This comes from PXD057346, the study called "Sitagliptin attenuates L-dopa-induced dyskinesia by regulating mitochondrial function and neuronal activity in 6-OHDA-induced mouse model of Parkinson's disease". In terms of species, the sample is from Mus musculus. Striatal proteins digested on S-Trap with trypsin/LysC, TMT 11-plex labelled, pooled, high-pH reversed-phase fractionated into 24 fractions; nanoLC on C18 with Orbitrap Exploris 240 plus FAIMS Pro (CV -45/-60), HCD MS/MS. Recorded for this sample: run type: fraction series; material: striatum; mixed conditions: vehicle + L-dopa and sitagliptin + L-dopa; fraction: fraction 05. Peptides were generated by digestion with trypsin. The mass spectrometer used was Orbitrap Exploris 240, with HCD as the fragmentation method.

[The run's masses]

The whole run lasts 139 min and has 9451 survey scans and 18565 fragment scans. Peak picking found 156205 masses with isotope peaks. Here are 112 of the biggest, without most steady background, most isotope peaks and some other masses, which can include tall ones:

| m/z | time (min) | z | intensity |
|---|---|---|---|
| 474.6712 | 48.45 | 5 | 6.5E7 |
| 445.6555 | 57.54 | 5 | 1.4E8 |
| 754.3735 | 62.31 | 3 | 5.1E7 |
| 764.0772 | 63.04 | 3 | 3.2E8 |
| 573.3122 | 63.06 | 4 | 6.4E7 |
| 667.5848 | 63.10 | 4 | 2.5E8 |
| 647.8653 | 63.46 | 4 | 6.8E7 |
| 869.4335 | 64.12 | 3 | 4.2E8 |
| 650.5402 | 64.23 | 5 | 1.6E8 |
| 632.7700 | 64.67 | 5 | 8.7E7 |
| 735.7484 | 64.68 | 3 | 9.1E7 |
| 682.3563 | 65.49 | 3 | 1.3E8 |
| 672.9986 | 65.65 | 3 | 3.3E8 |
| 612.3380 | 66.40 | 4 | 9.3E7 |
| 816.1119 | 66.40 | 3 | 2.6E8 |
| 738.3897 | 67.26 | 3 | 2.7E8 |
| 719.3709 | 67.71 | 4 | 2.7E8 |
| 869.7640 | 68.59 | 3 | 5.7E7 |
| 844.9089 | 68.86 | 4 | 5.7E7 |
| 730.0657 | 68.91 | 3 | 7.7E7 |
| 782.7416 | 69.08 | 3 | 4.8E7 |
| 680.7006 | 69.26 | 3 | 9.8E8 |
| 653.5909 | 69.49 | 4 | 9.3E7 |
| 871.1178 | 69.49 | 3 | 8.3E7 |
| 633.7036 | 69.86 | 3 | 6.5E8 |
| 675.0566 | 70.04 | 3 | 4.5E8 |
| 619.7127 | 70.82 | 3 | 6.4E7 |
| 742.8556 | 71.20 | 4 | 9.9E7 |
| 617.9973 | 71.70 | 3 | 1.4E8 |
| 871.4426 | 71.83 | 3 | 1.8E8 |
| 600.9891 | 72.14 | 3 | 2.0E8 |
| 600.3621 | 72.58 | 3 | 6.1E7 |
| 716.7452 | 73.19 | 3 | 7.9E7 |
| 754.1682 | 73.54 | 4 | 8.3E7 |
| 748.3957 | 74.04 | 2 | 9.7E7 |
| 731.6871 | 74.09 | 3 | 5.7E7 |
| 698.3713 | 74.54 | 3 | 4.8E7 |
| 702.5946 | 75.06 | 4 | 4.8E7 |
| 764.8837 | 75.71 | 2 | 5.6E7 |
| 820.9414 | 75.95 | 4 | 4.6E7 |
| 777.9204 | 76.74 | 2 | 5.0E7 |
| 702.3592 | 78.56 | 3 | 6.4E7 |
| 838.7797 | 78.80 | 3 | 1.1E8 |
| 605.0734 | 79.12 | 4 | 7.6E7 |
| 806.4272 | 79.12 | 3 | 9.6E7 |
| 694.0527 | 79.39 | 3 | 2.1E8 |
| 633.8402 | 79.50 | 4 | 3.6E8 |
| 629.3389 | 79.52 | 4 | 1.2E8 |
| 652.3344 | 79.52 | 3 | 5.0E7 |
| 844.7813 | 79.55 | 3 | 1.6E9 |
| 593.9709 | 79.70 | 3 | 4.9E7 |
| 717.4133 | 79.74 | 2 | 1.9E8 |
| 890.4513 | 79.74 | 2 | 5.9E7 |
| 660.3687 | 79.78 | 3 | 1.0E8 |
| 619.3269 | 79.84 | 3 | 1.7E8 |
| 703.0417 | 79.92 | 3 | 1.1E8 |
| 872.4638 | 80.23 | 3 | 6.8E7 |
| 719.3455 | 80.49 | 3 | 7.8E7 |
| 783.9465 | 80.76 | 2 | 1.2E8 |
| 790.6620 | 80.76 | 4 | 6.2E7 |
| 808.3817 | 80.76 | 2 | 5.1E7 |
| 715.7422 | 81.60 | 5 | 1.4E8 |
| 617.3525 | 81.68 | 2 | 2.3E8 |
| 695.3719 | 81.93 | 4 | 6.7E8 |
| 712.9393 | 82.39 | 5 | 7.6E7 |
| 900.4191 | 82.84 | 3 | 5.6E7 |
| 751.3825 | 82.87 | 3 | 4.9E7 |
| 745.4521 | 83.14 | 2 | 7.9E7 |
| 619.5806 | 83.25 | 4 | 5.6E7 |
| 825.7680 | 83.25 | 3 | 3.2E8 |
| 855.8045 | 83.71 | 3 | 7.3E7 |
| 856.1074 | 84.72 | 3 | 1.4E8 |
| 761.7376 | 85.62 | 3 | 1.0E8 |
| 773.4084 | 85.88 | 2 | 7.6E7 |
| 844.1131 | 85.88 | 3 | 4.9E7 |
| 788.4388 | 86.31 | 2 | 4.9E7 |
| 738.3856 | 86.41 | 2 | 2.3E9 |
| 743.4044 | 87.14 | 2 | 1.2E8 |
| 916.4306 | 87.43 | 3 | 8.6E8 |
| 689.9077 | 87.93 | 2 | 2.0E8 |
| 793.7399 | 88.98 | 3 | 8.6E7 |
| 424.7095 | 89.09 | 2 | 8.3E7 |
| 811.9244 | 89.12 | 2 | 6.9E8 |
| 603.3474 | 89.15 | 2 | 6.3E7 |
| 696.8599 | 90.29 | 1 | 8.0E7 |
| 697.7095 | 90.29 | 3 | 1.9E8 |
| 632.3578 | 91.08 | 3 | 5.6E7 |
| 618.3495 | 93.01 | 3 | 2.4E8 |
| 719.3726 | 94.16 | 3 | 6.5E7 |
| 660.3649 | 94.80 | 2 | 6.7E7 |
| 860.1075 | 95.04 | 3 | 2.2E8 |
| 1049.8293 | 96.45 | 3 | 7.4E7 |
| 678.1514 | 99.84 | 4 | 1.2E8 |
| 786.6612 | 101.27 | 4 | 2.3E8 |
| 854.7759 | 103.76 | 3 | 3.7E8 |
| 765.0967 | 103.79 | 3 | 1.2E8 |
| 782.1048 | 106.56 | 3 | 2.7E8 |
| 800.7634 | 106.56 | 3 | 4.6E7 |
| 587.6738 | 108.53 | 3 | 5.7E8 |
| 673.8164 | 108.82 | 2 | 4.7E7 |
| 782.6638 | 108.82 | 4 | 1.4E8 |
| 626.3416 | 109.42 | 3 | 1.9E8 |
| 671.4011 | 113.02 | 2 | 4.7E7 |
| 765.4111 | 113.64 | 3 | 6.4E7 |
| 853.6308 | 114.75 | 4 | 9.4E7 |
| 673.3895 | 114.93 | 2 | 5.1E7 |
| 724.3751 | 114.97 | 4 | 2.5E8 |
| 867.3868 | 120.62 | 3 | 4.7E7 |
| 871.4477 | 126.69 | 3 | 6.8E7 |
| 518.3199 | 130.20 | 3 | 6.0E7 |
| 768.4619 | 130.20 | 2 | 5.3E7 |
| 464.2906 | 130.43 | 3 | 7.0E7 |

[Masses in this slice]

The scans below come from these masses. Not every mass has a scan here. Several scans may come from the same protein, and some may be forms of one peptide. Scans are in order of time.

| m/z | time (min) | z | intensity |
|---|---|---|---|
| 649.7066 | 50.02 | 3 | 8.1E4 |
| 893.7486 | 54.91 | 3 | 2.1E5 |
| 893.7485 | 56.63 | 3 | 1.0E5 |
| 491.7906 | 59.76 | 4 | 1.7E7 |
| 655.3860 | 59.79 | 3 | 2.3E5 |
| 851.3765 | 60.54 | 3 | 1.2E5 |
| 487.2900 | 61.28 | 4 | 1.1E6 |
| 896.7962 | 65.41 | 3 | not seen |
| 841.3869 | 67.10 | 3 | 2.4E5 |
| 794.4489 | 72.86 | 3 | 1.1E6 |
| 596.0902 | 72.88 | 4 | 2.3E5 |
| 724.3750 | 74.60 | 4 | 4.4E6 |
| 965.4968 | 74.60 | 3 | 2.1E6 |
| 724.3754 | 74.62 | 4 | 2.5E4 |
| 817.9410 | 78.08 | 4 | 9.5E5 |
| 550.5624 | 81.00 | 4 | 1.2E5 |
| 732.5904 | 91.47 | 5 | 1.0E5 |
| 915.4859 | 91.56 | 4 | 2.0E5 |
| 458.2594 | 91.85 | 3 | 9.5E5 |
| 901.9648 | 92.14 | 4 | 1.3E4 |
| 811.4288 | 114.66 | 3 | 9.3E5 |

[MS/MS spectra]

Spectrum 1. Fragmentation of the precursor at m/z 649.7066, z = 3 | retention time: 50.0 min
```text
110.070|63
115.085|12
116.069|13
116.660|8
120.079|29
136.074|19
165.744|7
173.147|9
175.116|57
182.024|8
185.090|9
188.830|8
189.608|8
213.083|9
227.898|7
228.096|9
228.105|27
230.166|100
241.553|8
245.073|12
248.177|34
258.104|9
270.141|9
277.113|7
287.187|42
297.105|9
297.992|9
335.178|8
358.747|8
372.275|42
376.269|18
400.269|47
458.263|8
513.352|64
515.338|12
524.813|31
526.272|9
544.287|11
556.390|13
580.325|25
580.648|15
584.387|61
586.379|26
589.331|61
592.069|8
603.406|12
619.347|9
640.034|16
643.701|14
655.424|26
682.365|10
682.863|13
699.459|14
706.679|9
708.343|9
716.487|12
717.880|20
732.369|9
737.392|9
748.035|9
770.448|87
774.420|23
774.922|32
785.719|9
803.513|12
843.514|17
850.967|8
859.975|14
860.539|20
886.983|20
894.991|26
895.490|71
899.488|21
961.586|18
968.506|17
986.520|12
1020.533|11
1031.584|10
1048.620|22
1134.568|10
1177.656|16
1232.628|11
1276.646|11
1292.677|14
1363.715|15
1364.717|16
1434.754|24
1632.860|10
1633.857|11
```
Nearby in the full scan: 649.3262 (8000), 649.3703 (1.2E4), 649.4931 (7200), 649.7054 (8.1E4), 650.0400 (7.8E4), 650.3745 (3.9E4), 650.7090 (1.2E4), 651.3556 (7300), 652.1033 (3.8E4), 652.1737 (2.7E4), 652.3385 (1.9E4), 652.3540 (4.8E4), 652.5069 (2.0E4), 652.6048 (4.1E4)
Sequences that fit:
1. (tmt)-GILAADESTGSIAK(tmt)R [near certain, 99%]
From: Fructose-bisphosphate aldolase A (Aldoa, P05064)
Fragment assignments: 175.116: y1; 230.166: cleaved tag; 245.073: int(DE); 258.104: int(AAD); 287.187: b1; 358.747: y4++; 372.275: a2; 400.269: b2; 513.352: b3; 515.338: y2-NH3; 524.813: y8++; 556.390: a4; 580.325: y9-H2O++; 584.387: b4; 586.379: y3-NH3; 589.331: y9++; 603.406: y3; 643.701: precursor-H2O+++; 655.424: b5; 682.365: y11++; 682.863: y11++ isotope; 699.459: y4-NH3; 716.487: y4; 717.880: y12++; 770.448: b6; 774.420: y13++; 774.922: y13++ isotope; 803.513: y5; 843.514: y6-NH3; 860.539: y6; 899.488: b7; 961.586: y7; 968.506: b8-H2O; 986.520: b8; 1031.584: y8-NH3; 1048.620: y8; 1177.656: y9; 1292.677: y10; 1363.715: y11; 1364.717: y11 isotope; 1434.754: y12

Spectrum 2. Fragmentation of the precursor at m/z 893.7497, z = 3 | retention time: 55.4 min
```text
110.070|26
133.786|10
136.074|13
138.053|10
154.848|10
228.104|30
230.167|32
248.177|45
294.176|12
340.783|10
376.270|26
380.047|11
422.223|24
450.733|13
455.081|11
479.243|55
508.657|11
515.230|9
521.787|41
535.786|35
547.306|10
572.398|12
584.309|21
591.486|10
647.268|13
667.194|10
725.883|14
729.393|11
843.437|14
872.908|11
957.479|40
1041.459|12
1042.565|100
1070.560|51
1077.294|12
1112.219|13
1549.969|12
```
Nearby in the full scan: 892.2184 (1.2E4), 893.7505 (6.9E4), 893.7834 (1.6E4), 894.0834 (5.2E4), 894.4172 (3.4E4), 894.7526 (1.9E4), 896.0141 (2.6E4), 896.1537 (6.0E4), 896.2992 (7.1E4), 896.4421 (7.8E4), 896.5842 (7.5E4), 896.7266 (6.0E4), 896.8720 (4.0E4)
Sequences that fit:
1. (tmt)-RLNDN(deam)GGLPPVSVDTEESHDSNP [toss-up, 45%]
2. (tmt)-RLN(deam)DNGGLPPVSVDTEESHDSNP [toss-up, 40%]
From: Neuronal-specific septin-3 (Septin3, Q9Z1S5)
Fragment assignments (first sequence): 110.070: immonium H; 230.167: cleaved tag; 294.176: int(PPV); 422.223: b5++; 450.733: b6++; 479.243: b7++; 535.786: b8++; 584.309: b9++; 725.883: b12++; 843.437: b5; 957.479: b7; 1042.565: a8; 1070.560: b8

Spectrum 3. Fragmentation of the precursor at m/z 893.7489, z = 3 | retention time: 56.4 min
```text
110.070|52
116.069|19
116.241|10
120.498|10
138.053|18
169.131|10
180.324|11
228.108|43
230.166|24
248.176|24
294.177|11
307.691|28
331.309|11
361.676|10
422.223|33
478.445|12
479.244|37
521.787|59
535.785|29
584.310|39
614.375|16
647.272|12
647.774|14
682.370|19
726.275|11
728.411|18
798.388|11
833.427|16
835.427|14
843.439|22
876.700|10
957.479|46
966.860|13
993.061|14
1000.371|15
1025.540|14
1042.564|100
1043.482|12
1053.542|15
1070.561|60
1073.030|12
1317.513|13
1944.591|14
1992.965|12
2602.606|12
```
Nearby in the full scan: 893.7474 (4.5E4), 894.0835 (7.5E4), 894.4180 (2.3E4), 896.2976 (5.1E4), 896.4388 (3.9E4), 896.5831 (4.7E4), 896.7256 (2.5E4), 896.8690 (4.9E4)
Sequences that fit:
1. (tmt)-RLNDN(deam)GGLPPVSVDTEESHDSNP [toss-up, 50%]
2. (tmt)-RLN(deam)DNGGLPPVSVDTEESHDSNP [toss-up, 40%]
From: Neuronal-specific septin-3 (Septin3, Q9Z1S5)
Fragment assignments (first sequence): 110.070: immonium H; 116.069: y1; 230.166: cleaved tag; 294.177: int(PPV); 422.223: b5++; 479.244: b7++; 535.785: b8++; 584.310: b9++; 682.370: b11++; 728.411: b4; 843.439: b5; 957.479: b7; 1042.564: a8; 1053.542: b8-NH3; 1070.561: b8

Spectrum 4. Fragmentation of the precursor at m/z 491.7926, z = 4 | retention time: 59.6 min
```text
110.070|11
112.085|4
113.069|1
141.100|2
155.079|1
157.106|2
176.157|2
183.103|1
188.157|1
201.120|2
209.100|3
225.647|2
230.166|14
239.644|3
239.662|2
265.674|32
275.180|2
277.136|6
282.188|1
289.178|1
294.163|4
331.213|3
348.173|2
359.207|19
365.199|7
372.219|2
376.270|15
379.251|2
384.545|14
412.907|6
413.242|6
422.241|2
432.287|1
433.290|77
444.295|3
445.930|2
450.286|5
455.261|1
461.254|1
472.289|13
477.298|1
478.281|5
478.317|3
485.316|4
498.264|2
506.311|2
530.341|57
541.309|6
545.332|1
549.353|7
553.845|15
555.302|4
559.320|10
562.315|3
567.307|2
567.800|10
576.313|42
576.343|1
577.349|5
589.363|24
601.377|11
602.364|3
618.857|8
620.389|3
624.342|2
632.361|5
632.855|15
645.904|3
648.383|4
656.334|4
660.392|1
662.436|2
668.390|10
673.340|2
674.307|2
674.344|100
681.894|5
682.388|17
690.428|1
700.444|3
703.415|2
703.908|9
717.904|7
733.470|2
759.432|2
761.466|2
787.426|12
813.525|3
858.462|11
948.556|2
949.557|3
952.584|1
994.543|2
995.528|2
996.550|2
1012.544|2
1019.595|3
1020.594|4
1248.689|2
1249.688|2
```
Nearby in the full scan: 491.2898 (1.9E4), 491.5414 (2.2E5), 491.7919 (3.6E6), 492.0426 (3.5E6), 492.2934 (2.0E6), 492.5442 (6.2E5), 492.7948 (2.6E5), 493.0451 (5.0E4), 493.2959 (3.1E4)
Sequences that fit:
1. (tmt)-ELSDIAHRIVAPGK(tmt) [near certain, 99%]
From: Fructose-bisphosphate aldolase A (Aldoa, P05064)
Fragment assignments: 110.070: immonium H; 112.085: immonium R-NH3; 155.079: int(PG); 201.120: int(LS); 209.100: int(AH); 230.166: cleaved tag; 265.674: y3++; 294.163: int(HR); 331.213: a1; 359.207: b1; 365.199: int(AHR); 376.270: y1; 384.545: b8+++; 422.241: b9+++; 433.290: y2; 444.295: a2; 455.261: b10+++; 472.289: b2; 478.281: int(IAHR); 485.316: y7++; 498.264: b7++; 506.311: int(HRIV); 530.341: y3; 541.309: b3-H2O; 545.332: y8-NH3++; 553.845: y8++; 559.320: b3; 567.307: b8-H2O++; 567.800: b8-NH3++; 576.313: b8++; 589.363: y9++; 601.377: y4; 624.342: b9-NH3++; 632.855: b9++; 645.904: y10++; 656.334: b4-H2O; 674.344: b4; 682.388: b10++; 700.444: y5; 703.415: y11++; 717.904: b11++; 759.432: a5; 787.426: b5; 813.525: y6; 858.462: b6; 995.528: b7

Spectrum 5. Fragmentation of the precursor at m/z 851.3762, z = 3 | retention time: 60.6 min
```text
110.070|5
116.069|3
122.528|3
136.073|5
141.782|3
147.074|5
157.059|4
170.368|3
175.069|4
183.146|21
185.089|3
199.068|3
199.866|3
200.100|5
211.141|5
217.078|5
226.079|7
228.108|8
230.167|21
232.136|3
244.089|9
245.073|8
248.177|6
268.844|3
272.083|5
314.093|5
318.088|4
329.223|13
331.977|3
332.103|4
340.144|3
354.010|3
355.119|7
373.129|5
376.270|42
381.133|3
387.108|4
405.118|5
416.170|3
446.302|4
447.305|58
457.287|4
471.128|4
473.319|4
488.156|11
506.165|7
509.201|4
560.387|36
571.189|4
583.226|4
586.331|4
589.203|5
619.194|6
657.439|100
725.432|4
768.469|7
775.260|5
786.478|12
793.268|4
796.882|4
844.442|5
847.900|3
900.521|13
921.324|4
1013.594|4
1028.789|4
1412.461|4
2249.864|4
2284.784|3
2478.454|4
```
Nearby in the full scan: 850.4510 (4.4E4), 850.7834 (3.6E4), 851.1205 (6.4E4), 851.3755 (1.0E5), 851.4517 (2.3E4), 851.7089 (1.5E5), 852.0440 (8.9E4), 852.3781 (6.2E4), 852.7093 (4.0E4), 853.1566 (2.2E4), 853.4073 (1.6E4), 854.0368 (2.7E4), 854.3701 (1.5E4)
Sequences that fit:
1. SSDDTTDAQMDEQDLNEPLAK(tmt) [very likely, 90%]
From: Sarcolemmal membrane-associated protein (Slmap, Q3URD3)
Fragment assignments: 147.074: a2; 157.059: b2-H2O; 175.069: b2; 183.146: int(PL-CO); 199.068: int(DT-H2O); 200.100: int(AQ); 211.141: int(PL); 217.078: int(DT); 230.167: cleaved tag; 244.089: int(QD); 245.073: int(DE); 272.083: b3-H2O; 314.093: int(DDT-H2O); 318.088: int(SDD); 329.223: y4++; 332.103: int(DDT); 355.119: int(DEQ-H2O); 373.129: int(DEQ); 376.270: y1; 387.108: b4-H2O; 405.118: b4; 416.170: int(TDAQ); 447.305: y2; 488.156: b5-H2O; 506.165: b5; 560.387: y3; 589.203: b6-H2O; 657.439: y4; 768.469: y5-H2O; 775.260: b8-H2O; 786.478: y5; 793.268: b8; 900.521: y6; 921.324: b9; 1013.594: y7

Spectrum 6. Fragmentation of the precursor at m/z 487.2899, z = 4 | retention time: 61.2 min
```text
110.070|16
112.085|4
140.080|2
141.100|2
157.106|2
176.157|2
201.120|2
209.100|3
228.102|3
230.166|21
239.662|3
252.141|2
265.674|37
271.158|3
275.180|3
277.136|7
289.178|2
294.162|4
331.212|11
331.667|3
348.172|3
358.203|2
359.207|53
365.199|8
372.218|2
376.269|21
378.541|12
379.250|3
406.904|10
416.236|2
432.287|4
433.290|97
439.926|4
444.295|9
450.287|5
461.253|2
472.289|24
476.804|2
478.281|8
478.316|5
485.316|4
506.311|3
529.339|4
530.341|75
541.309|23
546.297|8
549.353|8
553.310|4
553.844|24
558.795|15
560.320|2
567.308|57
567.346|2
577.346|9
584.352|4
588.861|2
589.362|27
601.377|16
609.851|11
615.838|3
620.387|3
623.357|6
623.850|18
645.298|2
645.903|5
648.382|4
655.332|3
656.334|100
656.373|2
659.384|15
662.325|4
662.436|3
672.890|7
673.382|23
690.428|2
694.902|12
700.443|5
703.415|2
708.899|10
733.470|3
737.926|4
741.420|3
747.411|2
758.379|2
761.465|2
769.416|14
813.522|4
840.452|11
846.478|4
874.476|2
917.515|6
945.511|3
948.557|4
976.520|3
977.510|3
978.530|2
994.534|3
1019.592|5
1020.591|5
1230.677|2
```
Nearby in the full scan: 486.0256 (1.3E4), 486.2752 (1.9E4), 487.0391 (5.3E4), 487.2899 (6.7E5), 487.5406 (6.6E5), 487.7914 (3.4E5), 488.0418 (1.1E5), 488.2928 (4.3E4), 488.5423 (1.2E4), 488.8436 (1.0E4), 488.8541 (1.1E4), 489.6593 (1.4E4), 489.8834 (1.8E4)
Compared with scan 4, this peptide measures about 18.01 Da lighter. The peaks in common include scan 4's y4, y5, y6, y7++, y8++, y9++, y10++ and y11++. Shifted by that mass: that scan's b3 to 541.309, b4 to 656.334, b5 to 769.416, b6 to 840.452, b7 to 977.510.
Sequences that fit:
1. (tmt)-ELS(-h2o)DIAHRIVAPGK(tmt) [very likely, 90%]
From: Fructose-bisphosphate aldolase A (Aldoa, P05064)
Fragment assignments: 110.070: immonium H; 112.085: immonium R-NH3; 209.100: int(AH); 230.166: cleaved tag; 265.674: y3++; 294.162: int(HR); 331.212: a1; 359.207: b1; 365.199: int(AHR); 376.269: y1; 378.541: b8+++; 416.236: b9+++; 433.290: y2; 444.295: a2; 472.289: b2; 476.804: y7-NH3++; 478.281: int(IAHR); 485.316: y7++; 506.311: int(HRIV); 530.341: y3; 541.309: b3; 553.844: y8++; 558.795: b8-NH3++; 567.308: b8++; 584.352: y4-NH3; 589.362: y9++; 601.377: y4; 623.850: b9++; 645.903: y10++; 656.334: b4; 673.382: b10++; 694.902: y11-NH3++; 700.443: y5; 703.415: y11++; 708.899: b11++; 737.926: y12++; 741.420: a5; 769.416: b5; 813.522: y6; 840.452: b6; 977.510: b7

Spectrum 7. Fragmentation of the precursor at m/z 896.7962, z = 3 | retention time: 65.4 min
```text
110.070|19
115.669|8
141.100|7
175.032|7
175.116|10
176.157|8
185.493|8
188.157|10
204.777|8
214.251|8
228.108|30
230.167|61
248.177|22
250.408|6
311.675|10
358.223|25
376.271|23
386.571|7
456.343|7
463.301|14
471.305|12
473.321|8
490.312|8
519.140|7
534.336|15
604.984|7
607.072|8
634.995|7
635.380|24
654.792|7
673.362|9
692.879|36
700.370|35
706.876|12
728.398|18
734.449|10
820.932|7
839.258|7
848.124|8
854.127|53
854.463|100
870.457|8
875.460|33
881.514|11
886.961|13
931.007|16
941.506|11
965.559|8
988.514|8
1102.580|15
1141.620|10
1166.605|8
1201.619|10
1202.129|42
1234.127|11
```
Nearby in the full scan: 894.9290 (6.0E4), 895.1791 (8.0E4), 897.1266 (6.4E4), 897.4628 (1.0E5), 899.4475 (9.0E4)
Sequences that fit:
1. (tmt)-QINDIQLSRDM(ox)TM(ox)FVTASK(tmt) [near certain, 99%]
From: Eukaryotic translation initiation factor 3 subunit I (Eif3i, Q9QZD9)
Fragment assignments: 230.167: cleaved tag; 358.223: b1; 376.271: y1; 463.301: y2; 471.305: b2; 534.336: y3; 635.380: y4; 700.370: b4; 706.876: b10++; 734.449: y5; 875.460: precursor-CH4SO+++; 881.514: y6; 941.506: b6; 1141.620: b8

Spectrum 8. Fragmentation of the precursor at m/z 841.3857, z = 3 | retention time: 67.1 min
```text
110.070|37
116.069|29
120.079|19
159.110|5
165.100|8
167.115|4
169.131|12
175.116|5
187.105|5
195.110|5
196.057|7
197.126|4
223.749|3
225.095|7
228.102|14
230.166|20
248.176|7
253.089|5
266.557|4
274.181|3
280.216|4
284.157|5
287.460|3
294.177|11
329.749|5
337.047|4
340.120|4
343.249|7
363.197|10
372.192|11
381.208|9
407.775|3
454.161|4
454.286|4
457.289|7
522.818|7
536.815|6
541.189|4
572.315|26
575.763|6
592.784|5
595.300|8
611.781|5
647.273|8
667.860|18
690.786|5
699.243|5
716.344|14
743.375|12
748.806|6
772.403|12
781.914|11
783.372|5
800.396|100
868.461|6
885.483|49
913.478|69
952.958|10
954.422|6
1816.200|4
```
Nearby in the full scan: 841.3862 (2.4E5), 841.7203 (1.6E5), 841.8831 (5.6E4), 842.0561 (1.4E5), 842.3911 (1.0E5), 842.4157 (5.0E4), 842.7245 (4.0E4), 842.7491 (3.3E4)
Sequences that fit:
1. (tmt)-LNDNGGLPPVSVDTEESHDSNP [very likely, 90%]
From: Neuronal-specific septin-3 (Septin3, Q9Z1S5)
Fragment assignments: 110.070: immonium H; 116.069: y1; 159.110: int(VS-CO); 167.115: int(PP-CO); 169.131: int(PV-CO); 187.105: int(VS); 195.110: int(PP); 197.126: int(PV); 225.095: int(SH); 230.166: cleaved tag; 253.089: int(HD); 284.157: int(PVS); 294.177: int(PPV); 340.120: int(SHD); 343.249: b1; 381.208: int(PPVS); 454.161: int(HDSN); 457.289: b2; 572.315: b3; 595.300: int(PPVSVD); 743.375: b5; 772.403: a6; 783.372: b6-NH3; 800.396: b6; 885.483: a7; 913.478: b7

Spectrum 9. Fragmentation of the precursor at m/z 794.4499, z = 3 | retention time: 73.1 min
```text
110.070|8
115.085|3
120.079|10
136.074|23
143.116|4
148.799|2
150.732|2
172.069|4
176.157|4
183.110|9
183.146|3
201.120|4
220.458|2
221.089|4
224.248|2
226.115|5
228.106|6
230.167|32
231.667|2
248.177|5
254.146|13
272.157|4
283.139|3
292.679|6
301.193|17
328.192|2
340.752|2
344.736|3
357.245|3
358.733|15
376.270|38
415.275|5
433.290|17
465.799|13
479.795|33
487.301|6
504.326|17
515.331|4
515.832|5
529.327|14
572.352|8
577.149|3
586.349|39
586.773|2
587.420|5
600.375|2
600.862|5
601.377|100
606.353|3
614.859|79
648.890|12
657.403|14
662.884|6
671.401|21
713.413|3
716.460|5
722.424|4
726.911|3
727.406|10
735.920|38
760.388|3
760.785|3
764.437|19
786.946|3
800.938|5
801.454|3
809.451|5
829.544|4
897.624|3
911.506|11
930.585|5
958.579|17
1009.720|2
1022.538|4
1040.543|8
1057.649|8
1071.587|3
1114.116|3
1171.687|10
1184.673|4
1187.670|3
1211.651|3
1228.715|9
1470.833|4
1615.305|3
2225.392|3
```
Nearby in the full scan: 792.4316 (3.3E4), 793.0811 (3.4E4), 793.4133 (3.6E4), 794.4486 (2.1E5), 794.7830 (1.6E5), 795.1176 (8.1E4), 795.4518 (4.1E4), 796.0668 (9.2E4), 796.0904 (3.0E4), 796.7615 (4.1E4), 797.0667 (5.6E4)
Sequences that fit:
1. (tmt)-K(tmt)ELEVNGIEFYPQK(tmt) [near certain, 99%]
From: Neuronal-specific septin-3 (Septin3, Q9Z1S5)
Fragment assignments: 120.079: immonium F; 136.074: immonium Y; 172.069: int(NG); 226.115: int(PQ); 230.167: cleaved tag; 292.679: y3-NH3++; 301.193: y3++; 358.733: b2++; 376.270: y1; 415.275: b3++; 479.795: b4++; 487.301: y2-NH3; 504.326: y2; 529.327: b5++; 586.349: b6++; 587.420: b1; 601.377: y3; 614.859: b7++; 662.884: b8-NH3++; 671.401: b8++; 716.460: b2; 726.911: b9-H2O++; 727.406: b9-NH3++; 735.920: b9++; 764.437: y4; 800.938: b10-NH3++; 809.451: b10++; 829.544: b3; 911.506: y5; 930.585: a4; 958.579: b4; 1022.538: y6-H2O; 1040.543: y6; 1057.649: b5; 1171.687: b6; 1228.715: b7; 1470.833: b9

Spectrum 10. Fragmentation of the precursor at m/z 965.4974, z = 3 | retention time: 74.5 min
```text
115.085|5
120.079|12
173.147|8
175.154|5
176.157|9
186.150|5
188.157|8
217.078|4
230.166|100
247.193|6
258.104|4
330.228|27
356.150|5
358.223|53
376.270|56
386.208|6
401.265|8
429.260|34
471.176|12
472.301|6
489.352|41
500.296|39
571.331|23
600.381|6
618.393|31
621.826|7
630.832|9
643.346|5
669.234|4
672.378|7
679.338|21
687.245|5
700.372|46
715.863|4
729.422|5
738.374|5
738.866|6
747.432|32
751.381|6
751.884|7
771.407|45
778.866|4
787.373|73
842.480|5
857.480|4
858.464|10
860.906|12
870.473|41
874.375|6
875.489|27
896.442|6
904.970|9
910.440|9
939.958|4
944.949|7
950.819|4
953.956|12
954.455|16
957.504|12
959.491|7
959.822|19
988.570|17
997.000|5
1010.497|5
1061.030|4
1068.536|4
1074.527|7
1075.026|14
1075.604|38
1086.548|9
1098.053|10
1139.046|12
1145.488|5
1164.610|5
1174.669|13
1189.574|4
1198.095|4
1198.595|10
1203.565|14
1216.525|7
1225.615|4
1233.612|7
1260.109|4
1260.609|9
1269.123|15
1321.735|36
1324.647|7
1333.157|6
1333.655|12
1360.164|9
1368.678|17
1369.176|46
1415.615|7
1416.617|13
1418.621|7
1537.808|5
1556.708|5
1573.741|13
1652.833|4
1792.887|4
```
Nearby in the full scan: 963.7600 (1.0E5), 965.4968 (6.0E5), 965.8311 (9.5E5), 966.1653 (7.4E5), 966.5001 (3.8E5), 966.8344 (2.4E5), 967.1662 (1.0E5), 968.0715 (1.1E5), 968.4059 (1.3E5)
Sequences that fit:
1. (tmt)-QAAAEAVSERDTDFVSLQEELK(tmt) [near certain, 99%]
From: Sarcolemmal membrane-associated protein (Slmap, Q3URD3)
Fragment assignments: 120.079: immonium F; 217.078: int(SE); 230.166: cleaved tag; 258.104: int(QE); 330.228: a1; 358.223: b1; 376.270: y1; 401.265: a2; 429.260: b2; 472.301: a3; 489.352: y2; 500.296: b3; 571.331: b4; 600.381: y3-H2O; 618.393: y3; 621.826: b10++; 672.378: a5; 679.338: b11++; 700.372: b5; 729.422: y4-H2O; 747.432: y4; 771.407: b6; 778.866: b13-NH3++; 787.373: b13++; 842.480: a7; 857.480: y5-H2O; 858.464: y5-NH3; 860.906: b14++; 870.473: b7; 875.489: y5; 904.970: y13++; 910.440: b15++; 944.949: b16-H2O++; 953.956: b16++; 954.455: b16++ isotope; 957.504: b8; 959.491: precursor-H2O+++; 959.822: precursor-NH3+++; 988.570: y6; 1010.497: b17++; 1068.536: b9-H2O; 1074.527: b18++; 1075.026: b18++ isotope; 1075.604: y7; 1086.548: b9; 1098.053: y17++; 1139.046: b19++; 1174.669: y8; 1189.574: y19-NH3++; 1198.095: y19++; 1198.595: y19++ isotope; 1203.565: b20++; 1225.615: b10-NH3; 1233.612: y20++; 1260.109: b21++; 1260.609: y21-NH3++; 1269.123: y21++; 1321.735: y9; 1537.808: y11; 1556.708: b13-NH3; 1573.741: b13; 1652.833: y12

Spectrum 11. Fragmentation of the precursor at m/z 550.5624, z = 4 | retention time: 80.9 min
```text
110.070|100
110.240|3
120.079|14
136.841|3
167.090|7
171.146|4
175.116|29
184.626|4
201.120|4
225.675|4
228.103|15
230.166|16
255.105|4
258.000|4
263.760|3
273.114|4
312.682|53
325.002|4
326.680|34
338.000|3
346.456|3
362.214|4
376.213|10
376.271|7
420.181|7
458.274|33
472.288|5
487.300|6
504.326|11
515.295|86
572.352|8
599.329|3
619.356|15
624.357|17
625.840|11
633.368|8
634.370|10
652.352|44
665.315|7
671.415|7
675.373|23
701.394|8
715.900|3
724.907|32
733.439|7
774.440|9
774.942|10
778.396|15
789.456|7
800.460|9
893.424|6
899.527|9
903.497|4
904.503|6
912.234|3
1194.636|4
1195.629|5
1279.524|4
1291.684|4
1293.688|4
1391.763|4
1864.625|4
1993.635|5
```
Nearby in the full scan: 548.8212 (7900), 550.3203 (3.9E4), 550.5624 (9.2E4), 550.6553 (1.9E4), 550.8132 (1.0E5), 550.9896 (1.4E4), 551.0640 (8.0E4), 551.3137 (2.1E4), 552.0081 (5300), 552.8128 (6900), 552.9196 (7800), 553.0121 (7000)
Sequences that fit:
1. (tmt)-LN(deam)GHVVVK(tmt)DLDIFDR [near certain, 98%]
From: Malectin (Mlec, Q6ZQI3)
Fragment assignments: 110.070: immonium H; 120.079: immonium F; 175.116: y1; 230.166: cleaved tag; 273.114: y2-NH3; 326.680: b4++; 376.213: b5++; 420.181: y3-NH3; 458.274: b2; 487.300: a3; 515.295: b3; 572.352: int(VK(tmt)D); 624.357: a4; 625.840: y8++; 652.352: b4; 665.315: y5; 671.415: int(VVK(tmt)D); 675.373: y9++; 701.394: int(K(tmt)DLD); 715.900: y10-H2O++; 724.907: y10++; 774.440: y11++; 774.942: y11++ isotope; 778.396: y6; 893.424: y7

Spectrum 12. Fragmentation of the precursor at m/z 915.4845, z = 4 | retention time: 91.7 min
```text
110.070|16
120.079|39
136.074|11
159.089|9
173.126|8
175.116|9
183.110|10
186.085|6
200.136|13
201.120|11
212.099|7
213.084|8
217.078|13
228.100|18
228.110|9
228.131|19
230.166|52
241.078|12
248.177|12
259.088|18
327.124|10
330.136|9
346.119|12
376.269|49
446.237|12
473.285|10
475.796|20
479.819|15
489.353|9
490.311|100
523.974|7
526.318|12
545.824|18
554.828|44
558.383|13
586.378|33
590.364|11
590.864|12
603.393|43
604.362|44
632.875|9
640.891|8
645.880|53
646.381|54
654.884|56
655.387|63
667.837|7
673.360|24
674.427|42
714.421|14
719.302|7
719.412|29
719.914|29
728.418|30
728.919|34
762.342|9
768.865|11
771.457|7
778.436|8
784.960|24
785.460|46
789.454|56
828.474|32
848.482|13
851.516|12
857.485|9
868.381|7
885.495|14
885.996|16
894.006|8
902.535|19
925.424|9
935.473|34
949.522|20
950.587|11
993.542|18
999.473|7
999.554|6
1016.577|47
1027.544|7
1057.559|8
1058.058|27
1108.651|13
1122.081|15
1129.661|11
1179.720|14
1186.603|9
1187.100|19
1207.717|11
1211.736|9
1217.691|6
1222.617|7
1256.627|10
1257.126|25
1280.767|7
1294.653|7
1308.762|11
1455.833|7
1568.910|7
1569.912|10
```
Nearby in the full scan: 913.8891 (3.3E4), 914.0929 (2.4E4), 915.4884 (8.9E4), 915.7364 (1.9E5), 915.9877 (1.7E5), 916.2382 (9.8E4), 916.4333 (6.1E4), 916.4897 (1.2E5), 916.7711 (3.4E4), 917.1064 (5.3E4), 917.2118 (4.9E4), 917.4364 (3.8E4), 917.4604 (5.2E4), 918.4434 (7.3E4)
Sequences that fit:
1. (tmt)-RTVPPAVTGVTFLSGGQSEEEASINLN(deam)AINK(tmt) [near certain, 99%]
From: Fructose-bisphosphate aldolase A (Aldoa, P05064)
Fragment assignments: 120.079: immonium F; 173.126: int(TV-CO); 183.110: int(TV-H2O); 186.085: int(GQ); 200.136: int(IN-CO); 201.120: int(TV); 217.078: int(SE); 228.131: int(IN); 230.166: cleaved tag; 241.078: int(EE-H2O); 259.088: int(EE); 330.136: int(SGGQ); 346.119: int(SEE); 376.269: y1; 473.285: y2-NH3; 475.796: b7++; 490.311: y2; 526.318: b8++; 545.824: b9-H2O++; 554.828: b9++; 558.383: a3; 586.378: b3; 603.393: y3; 604.362: b10++; 645.880: b11-H2O++; 646.381: b11-H2O++ isotope; 654.884: b11++; 655.387: b11++ isotope; 674.427: y4; 719.412: b12-H2O++; 719.914: b12-H2O++ isotope; 728.418: b12++; 728.919: b12++ isotope; 784.960: b13++; 785.460: b13++ isotope; 789.454: y5; 828.474: b14++; 851.516: b6; 885.495: b16++; 885.996: b16++ isotope; 902.535: y6; 949.522: b17++; 950.587: b7; 999.554: y7-NH3; 1016.577: y7; 1057.559: b19++; 1108.651: b9; 1122.081: b20++; 1129.661: y8; 1179.720: a10; 1186.603: b21++; 1187.100: b21++ isotope; 1207.717: b10; 1256.627: b23-H2O++; 1257.126: b23-NH3++; 1280.767: a11; 1308.762: b11; 1455.833: b12; 1568.910: b13; 1569.912: b13 isotope

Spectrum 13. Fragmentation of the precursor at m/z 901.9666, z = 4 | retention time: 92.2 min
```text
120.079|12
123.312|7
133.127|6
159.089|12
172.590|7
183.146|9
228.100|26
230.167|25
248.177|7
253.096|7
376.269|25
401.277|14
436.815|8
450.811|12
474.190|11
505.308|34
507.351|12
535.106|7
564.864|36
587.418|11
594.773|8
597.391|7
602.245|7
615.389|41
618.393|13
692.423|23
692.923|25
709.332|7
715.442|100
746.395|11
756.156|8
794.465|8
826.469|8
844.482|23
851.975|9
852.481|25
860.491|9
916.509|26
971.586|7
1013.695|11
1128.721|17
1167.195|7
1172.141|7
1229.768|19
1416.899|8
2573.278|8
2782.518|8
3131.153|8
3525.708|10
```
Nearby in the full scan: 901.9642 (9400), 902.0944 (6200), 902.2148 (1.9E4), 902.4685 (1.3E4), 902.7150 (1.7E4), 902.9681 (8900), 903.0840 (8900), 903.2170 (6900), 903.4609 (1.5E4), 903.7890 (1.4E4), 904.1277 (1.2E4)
Sequences that fit:
1. (tmt)-K(tmt)LTVIDTPGFGDQINNENC(cam)WEPIEK(tmt) [near certain, 99%]
From: Neuronal-specific septin-3 (Septin3, Q9Z1S5)
Fragment assignments: 120.079: immonium F; 159.089: immonium W; 230.167: cleaved tag; 376.269: y1; 401.277: b3++; 450.811: b4++; 474.190: int(PGFGD); 505.308: y2; 507.351: b5++; 564.864: b6++; 587.418: b1; 602.245: int(PGFGDQ); 615.389: b7++; 618.393: y3; 692.423: b9++; 692.923: b9++ isotope; 715.442: y4; 794.465: b11++; 826.469: y5-H2O; 844.482: y5; 851.975: b12++; 1013.695: b5; 1128.721: b6; 1229.768: b7

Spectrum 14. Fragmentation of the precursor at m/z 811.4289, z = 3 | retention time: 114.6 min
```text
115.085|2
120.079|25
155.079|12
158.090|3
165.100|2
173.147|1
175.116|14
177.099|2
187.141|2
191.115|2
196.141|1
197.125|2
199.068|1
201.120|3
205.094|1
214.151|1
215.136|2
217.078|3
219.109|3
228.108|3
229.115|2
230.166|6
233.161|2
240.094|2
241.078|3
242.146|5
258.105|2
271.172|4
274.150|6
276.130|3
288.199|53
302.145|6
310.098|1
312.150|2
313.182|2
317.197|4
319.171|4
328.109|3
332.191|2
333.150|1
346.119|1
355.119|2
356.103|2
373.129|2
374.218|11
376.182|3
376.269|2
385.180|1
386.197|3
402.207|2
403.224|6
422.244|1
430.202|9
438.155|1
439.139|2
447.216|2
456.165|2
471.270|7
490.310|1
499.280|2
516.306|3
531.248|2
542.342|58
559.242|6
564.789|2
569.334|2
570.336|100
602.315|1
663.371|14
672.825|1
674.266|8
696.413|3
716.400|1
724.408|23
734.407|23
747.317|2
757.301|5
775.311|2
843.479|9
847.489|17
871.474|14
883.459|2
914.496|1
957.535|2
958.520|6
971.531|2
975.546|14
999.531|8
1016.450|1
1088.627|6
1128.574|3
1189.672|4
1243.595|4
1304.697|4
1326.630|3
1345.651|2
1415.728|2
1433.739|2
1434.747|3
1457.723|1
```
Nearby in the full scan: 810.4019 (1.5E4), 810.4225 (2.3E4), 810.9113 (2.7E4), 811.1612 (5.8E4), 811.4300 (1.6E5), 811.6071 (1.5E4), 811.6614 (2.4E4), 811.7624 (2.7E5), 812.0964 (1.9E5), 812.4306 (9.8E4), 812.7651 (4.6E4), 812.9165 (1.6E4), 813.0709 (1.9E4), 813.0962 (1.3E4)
Sequences that fit:
1. (tmt)-SGPVPGFQEDTLQLAFIDLR [near certain, 99%]
From: Exocyst complex component 6B (Exoc6b, A6H5Z3)
Fragment assignments: 120.079: immonium F; 155.079: int(GP); 158.090: y1-NH3; 175.116: y1; 177.099: int(GF-CO); 187.141: int(TL-CO); 191.115: int(AF-CO); 197.125: int(PV); 199.068: int(DT-H2O); 201.120: int(ID-CO); 205.094: int(GF); 214.151: int(LQ-CO); 215.136: int(TL); 217.078: int(DT); 219.109: int(AF); 229.115: int(ID); 230.166: cleaved tag; 240.094: int(QE-H2O); 242.146: int(LQ); 258.105: int(QE); 271.172: y2-NH3; 276.130: int(FQ); 288.199: y2; 302.145: int(PGF); 313.182: int(QLA); 317.197: b1; 328.109: int(EDT-H2O); 332.191: y5++; 333.150: int(GFQ); 346.119: int(EDT); 355.119: int(QED-H2O); 373.129: int(QED); 374.218: b2; 376.182: int(FID); 386.197: y3-NH3; 403.224: y3; 430.202: int(PGFQ); 447.216: int(AFID); 471.270: b3; 499.280: y4-NH3; 516.306: y4; 542.342: a4; 559.242: int(PGFQE); 570.336: b4; 663.371: y5; 674.266: int(PGFQED); 696.413: a6; 716.400: y6-H2O; 724.408: b6; 734.407: y6; 843.479: a7; 847.489: y7; 871.474: b7; 957.535: y8-H2O; 958.520: y8-NH3; 971.531: a8; 975.546: y8; 999.531: b8; 1088.627: y9; 1128.574: b9; 1189.672: y10; 1243.595: b10; 1304.697: y11; 1326.630: b11-H2O; 1415.728: y12-H2O; 1433.739: y12; 1434.747: y12 isotope; 1457.723: b12

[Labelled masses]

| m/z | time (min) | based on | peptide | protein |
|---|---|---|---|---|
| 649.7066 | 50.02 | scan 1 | (tmt)-GILAADESTGSIAK(tmt)R | Aldoa |
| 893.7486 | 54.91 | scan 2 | (tmt)-RLNDN(deam)GGLPPVSVDTEESHDSNP (site uncertain) | Septin3 |
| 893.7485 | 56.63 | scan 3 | (tmt)-RLNDN(deam)GGLPPVSVDTEESHDSNP (site uncertain) | Septin3 |
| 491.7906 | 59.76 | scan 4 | (tmt)-ELSDIAHRIVAPGK(tmt) | Aldoa |
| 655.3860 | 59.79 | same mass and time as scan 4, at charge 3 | (tmt)-ELSDIAHRIVAPGK(tmt) | Aldoa |
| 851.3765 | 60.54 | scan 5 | SSDDTTDAQMDEQDLNEPLAK(tmt) | Slmap |
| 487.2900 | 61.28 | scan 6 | (tmt)-ELS(-h2o)DIAHRIVAPGK(tmt) | Aldoa |
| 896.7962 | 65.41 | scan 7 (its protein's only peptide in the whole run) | (tmt)-QINDIQLSRDM(ox)TM(ox)FVTASK(tmt) | Eif3i (rests on one peptide) |
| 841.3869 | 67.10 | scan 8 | (tmt)-LNDNGGLPPVSVDTEESHDSNP | Septin3 |
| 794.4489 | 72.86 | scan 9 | (tmt)-K(tmt)ELEVNGIEFYPQK(tmt) | Septin3 |
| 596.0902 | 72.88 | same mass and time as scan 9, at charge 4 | (tmt)-K(tmt)ELEVNGIEFYPQK(tmt) | Septin3 |
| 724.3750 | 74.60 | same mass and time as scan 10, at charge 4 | (tmt)-QAAAEAVSERDTDFVSLQEELK(tmt) | Slmap |
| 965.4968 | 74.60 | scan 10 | (tmt)-QAAAEAVSERDTDFVSLQEELK(tmt) | Slmap |
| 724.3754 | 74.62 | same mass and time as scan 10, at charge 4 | (tmt)-QAAAEAVSERDTDFVSLQEELK(tmt) | Slmap |
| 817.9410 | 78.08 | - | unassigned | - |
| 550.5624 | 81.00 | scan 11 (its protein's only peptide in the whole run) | (tmt)-LN(deam)GHVVVK(tmt)DLDIFDR | Mlec (rests on one peptide) |
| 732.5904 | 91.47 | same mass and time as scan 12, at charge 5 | (tmt)-RTVPPAVTGVTFLSGGQSEEEASINLN(deam)AINK(tmt) | Aldoa |
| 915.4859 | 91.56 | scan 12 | (tmt)-RTVPPAVTGVTFLSGGQSEEEASINLN(deam)AINK(tmt) | Aldoa |
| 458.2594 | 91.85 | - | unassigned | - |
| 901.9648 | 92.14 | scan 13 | (tmt)-K(tmt)LTVIDTPGFGDQINNENC(cam)WEPIEK(tmt) | Septin3 |
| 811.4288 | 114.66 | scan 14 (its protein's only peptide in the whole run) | (tmt)-SGPVPGFQEDTLQLAFIDLR | Exoc6b (rests on one peptide) |

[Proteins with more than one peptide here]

- Scans 1, 4, 6 and 12: 3 peptides of Fructose-bisphosphate aldolase A (Aldoa, P05064). These scans cover residues 15-43 and 259-289 of its 364 residues.
- Scans 2, 3, 8, 9 and 13: 4 peptides of Neuronal-specific septin-3 (Septin3, Q9Z1S5). These scans cover residues 120-144, 226-239 and 328-350 of its 350 residues.
- Scans 5 and 10: 2 peptides of Sarcolemmal membrane-associated protein (Slmap, Q3URD3). These scans cover residues 475-495 and 606-627 of its 845 residues.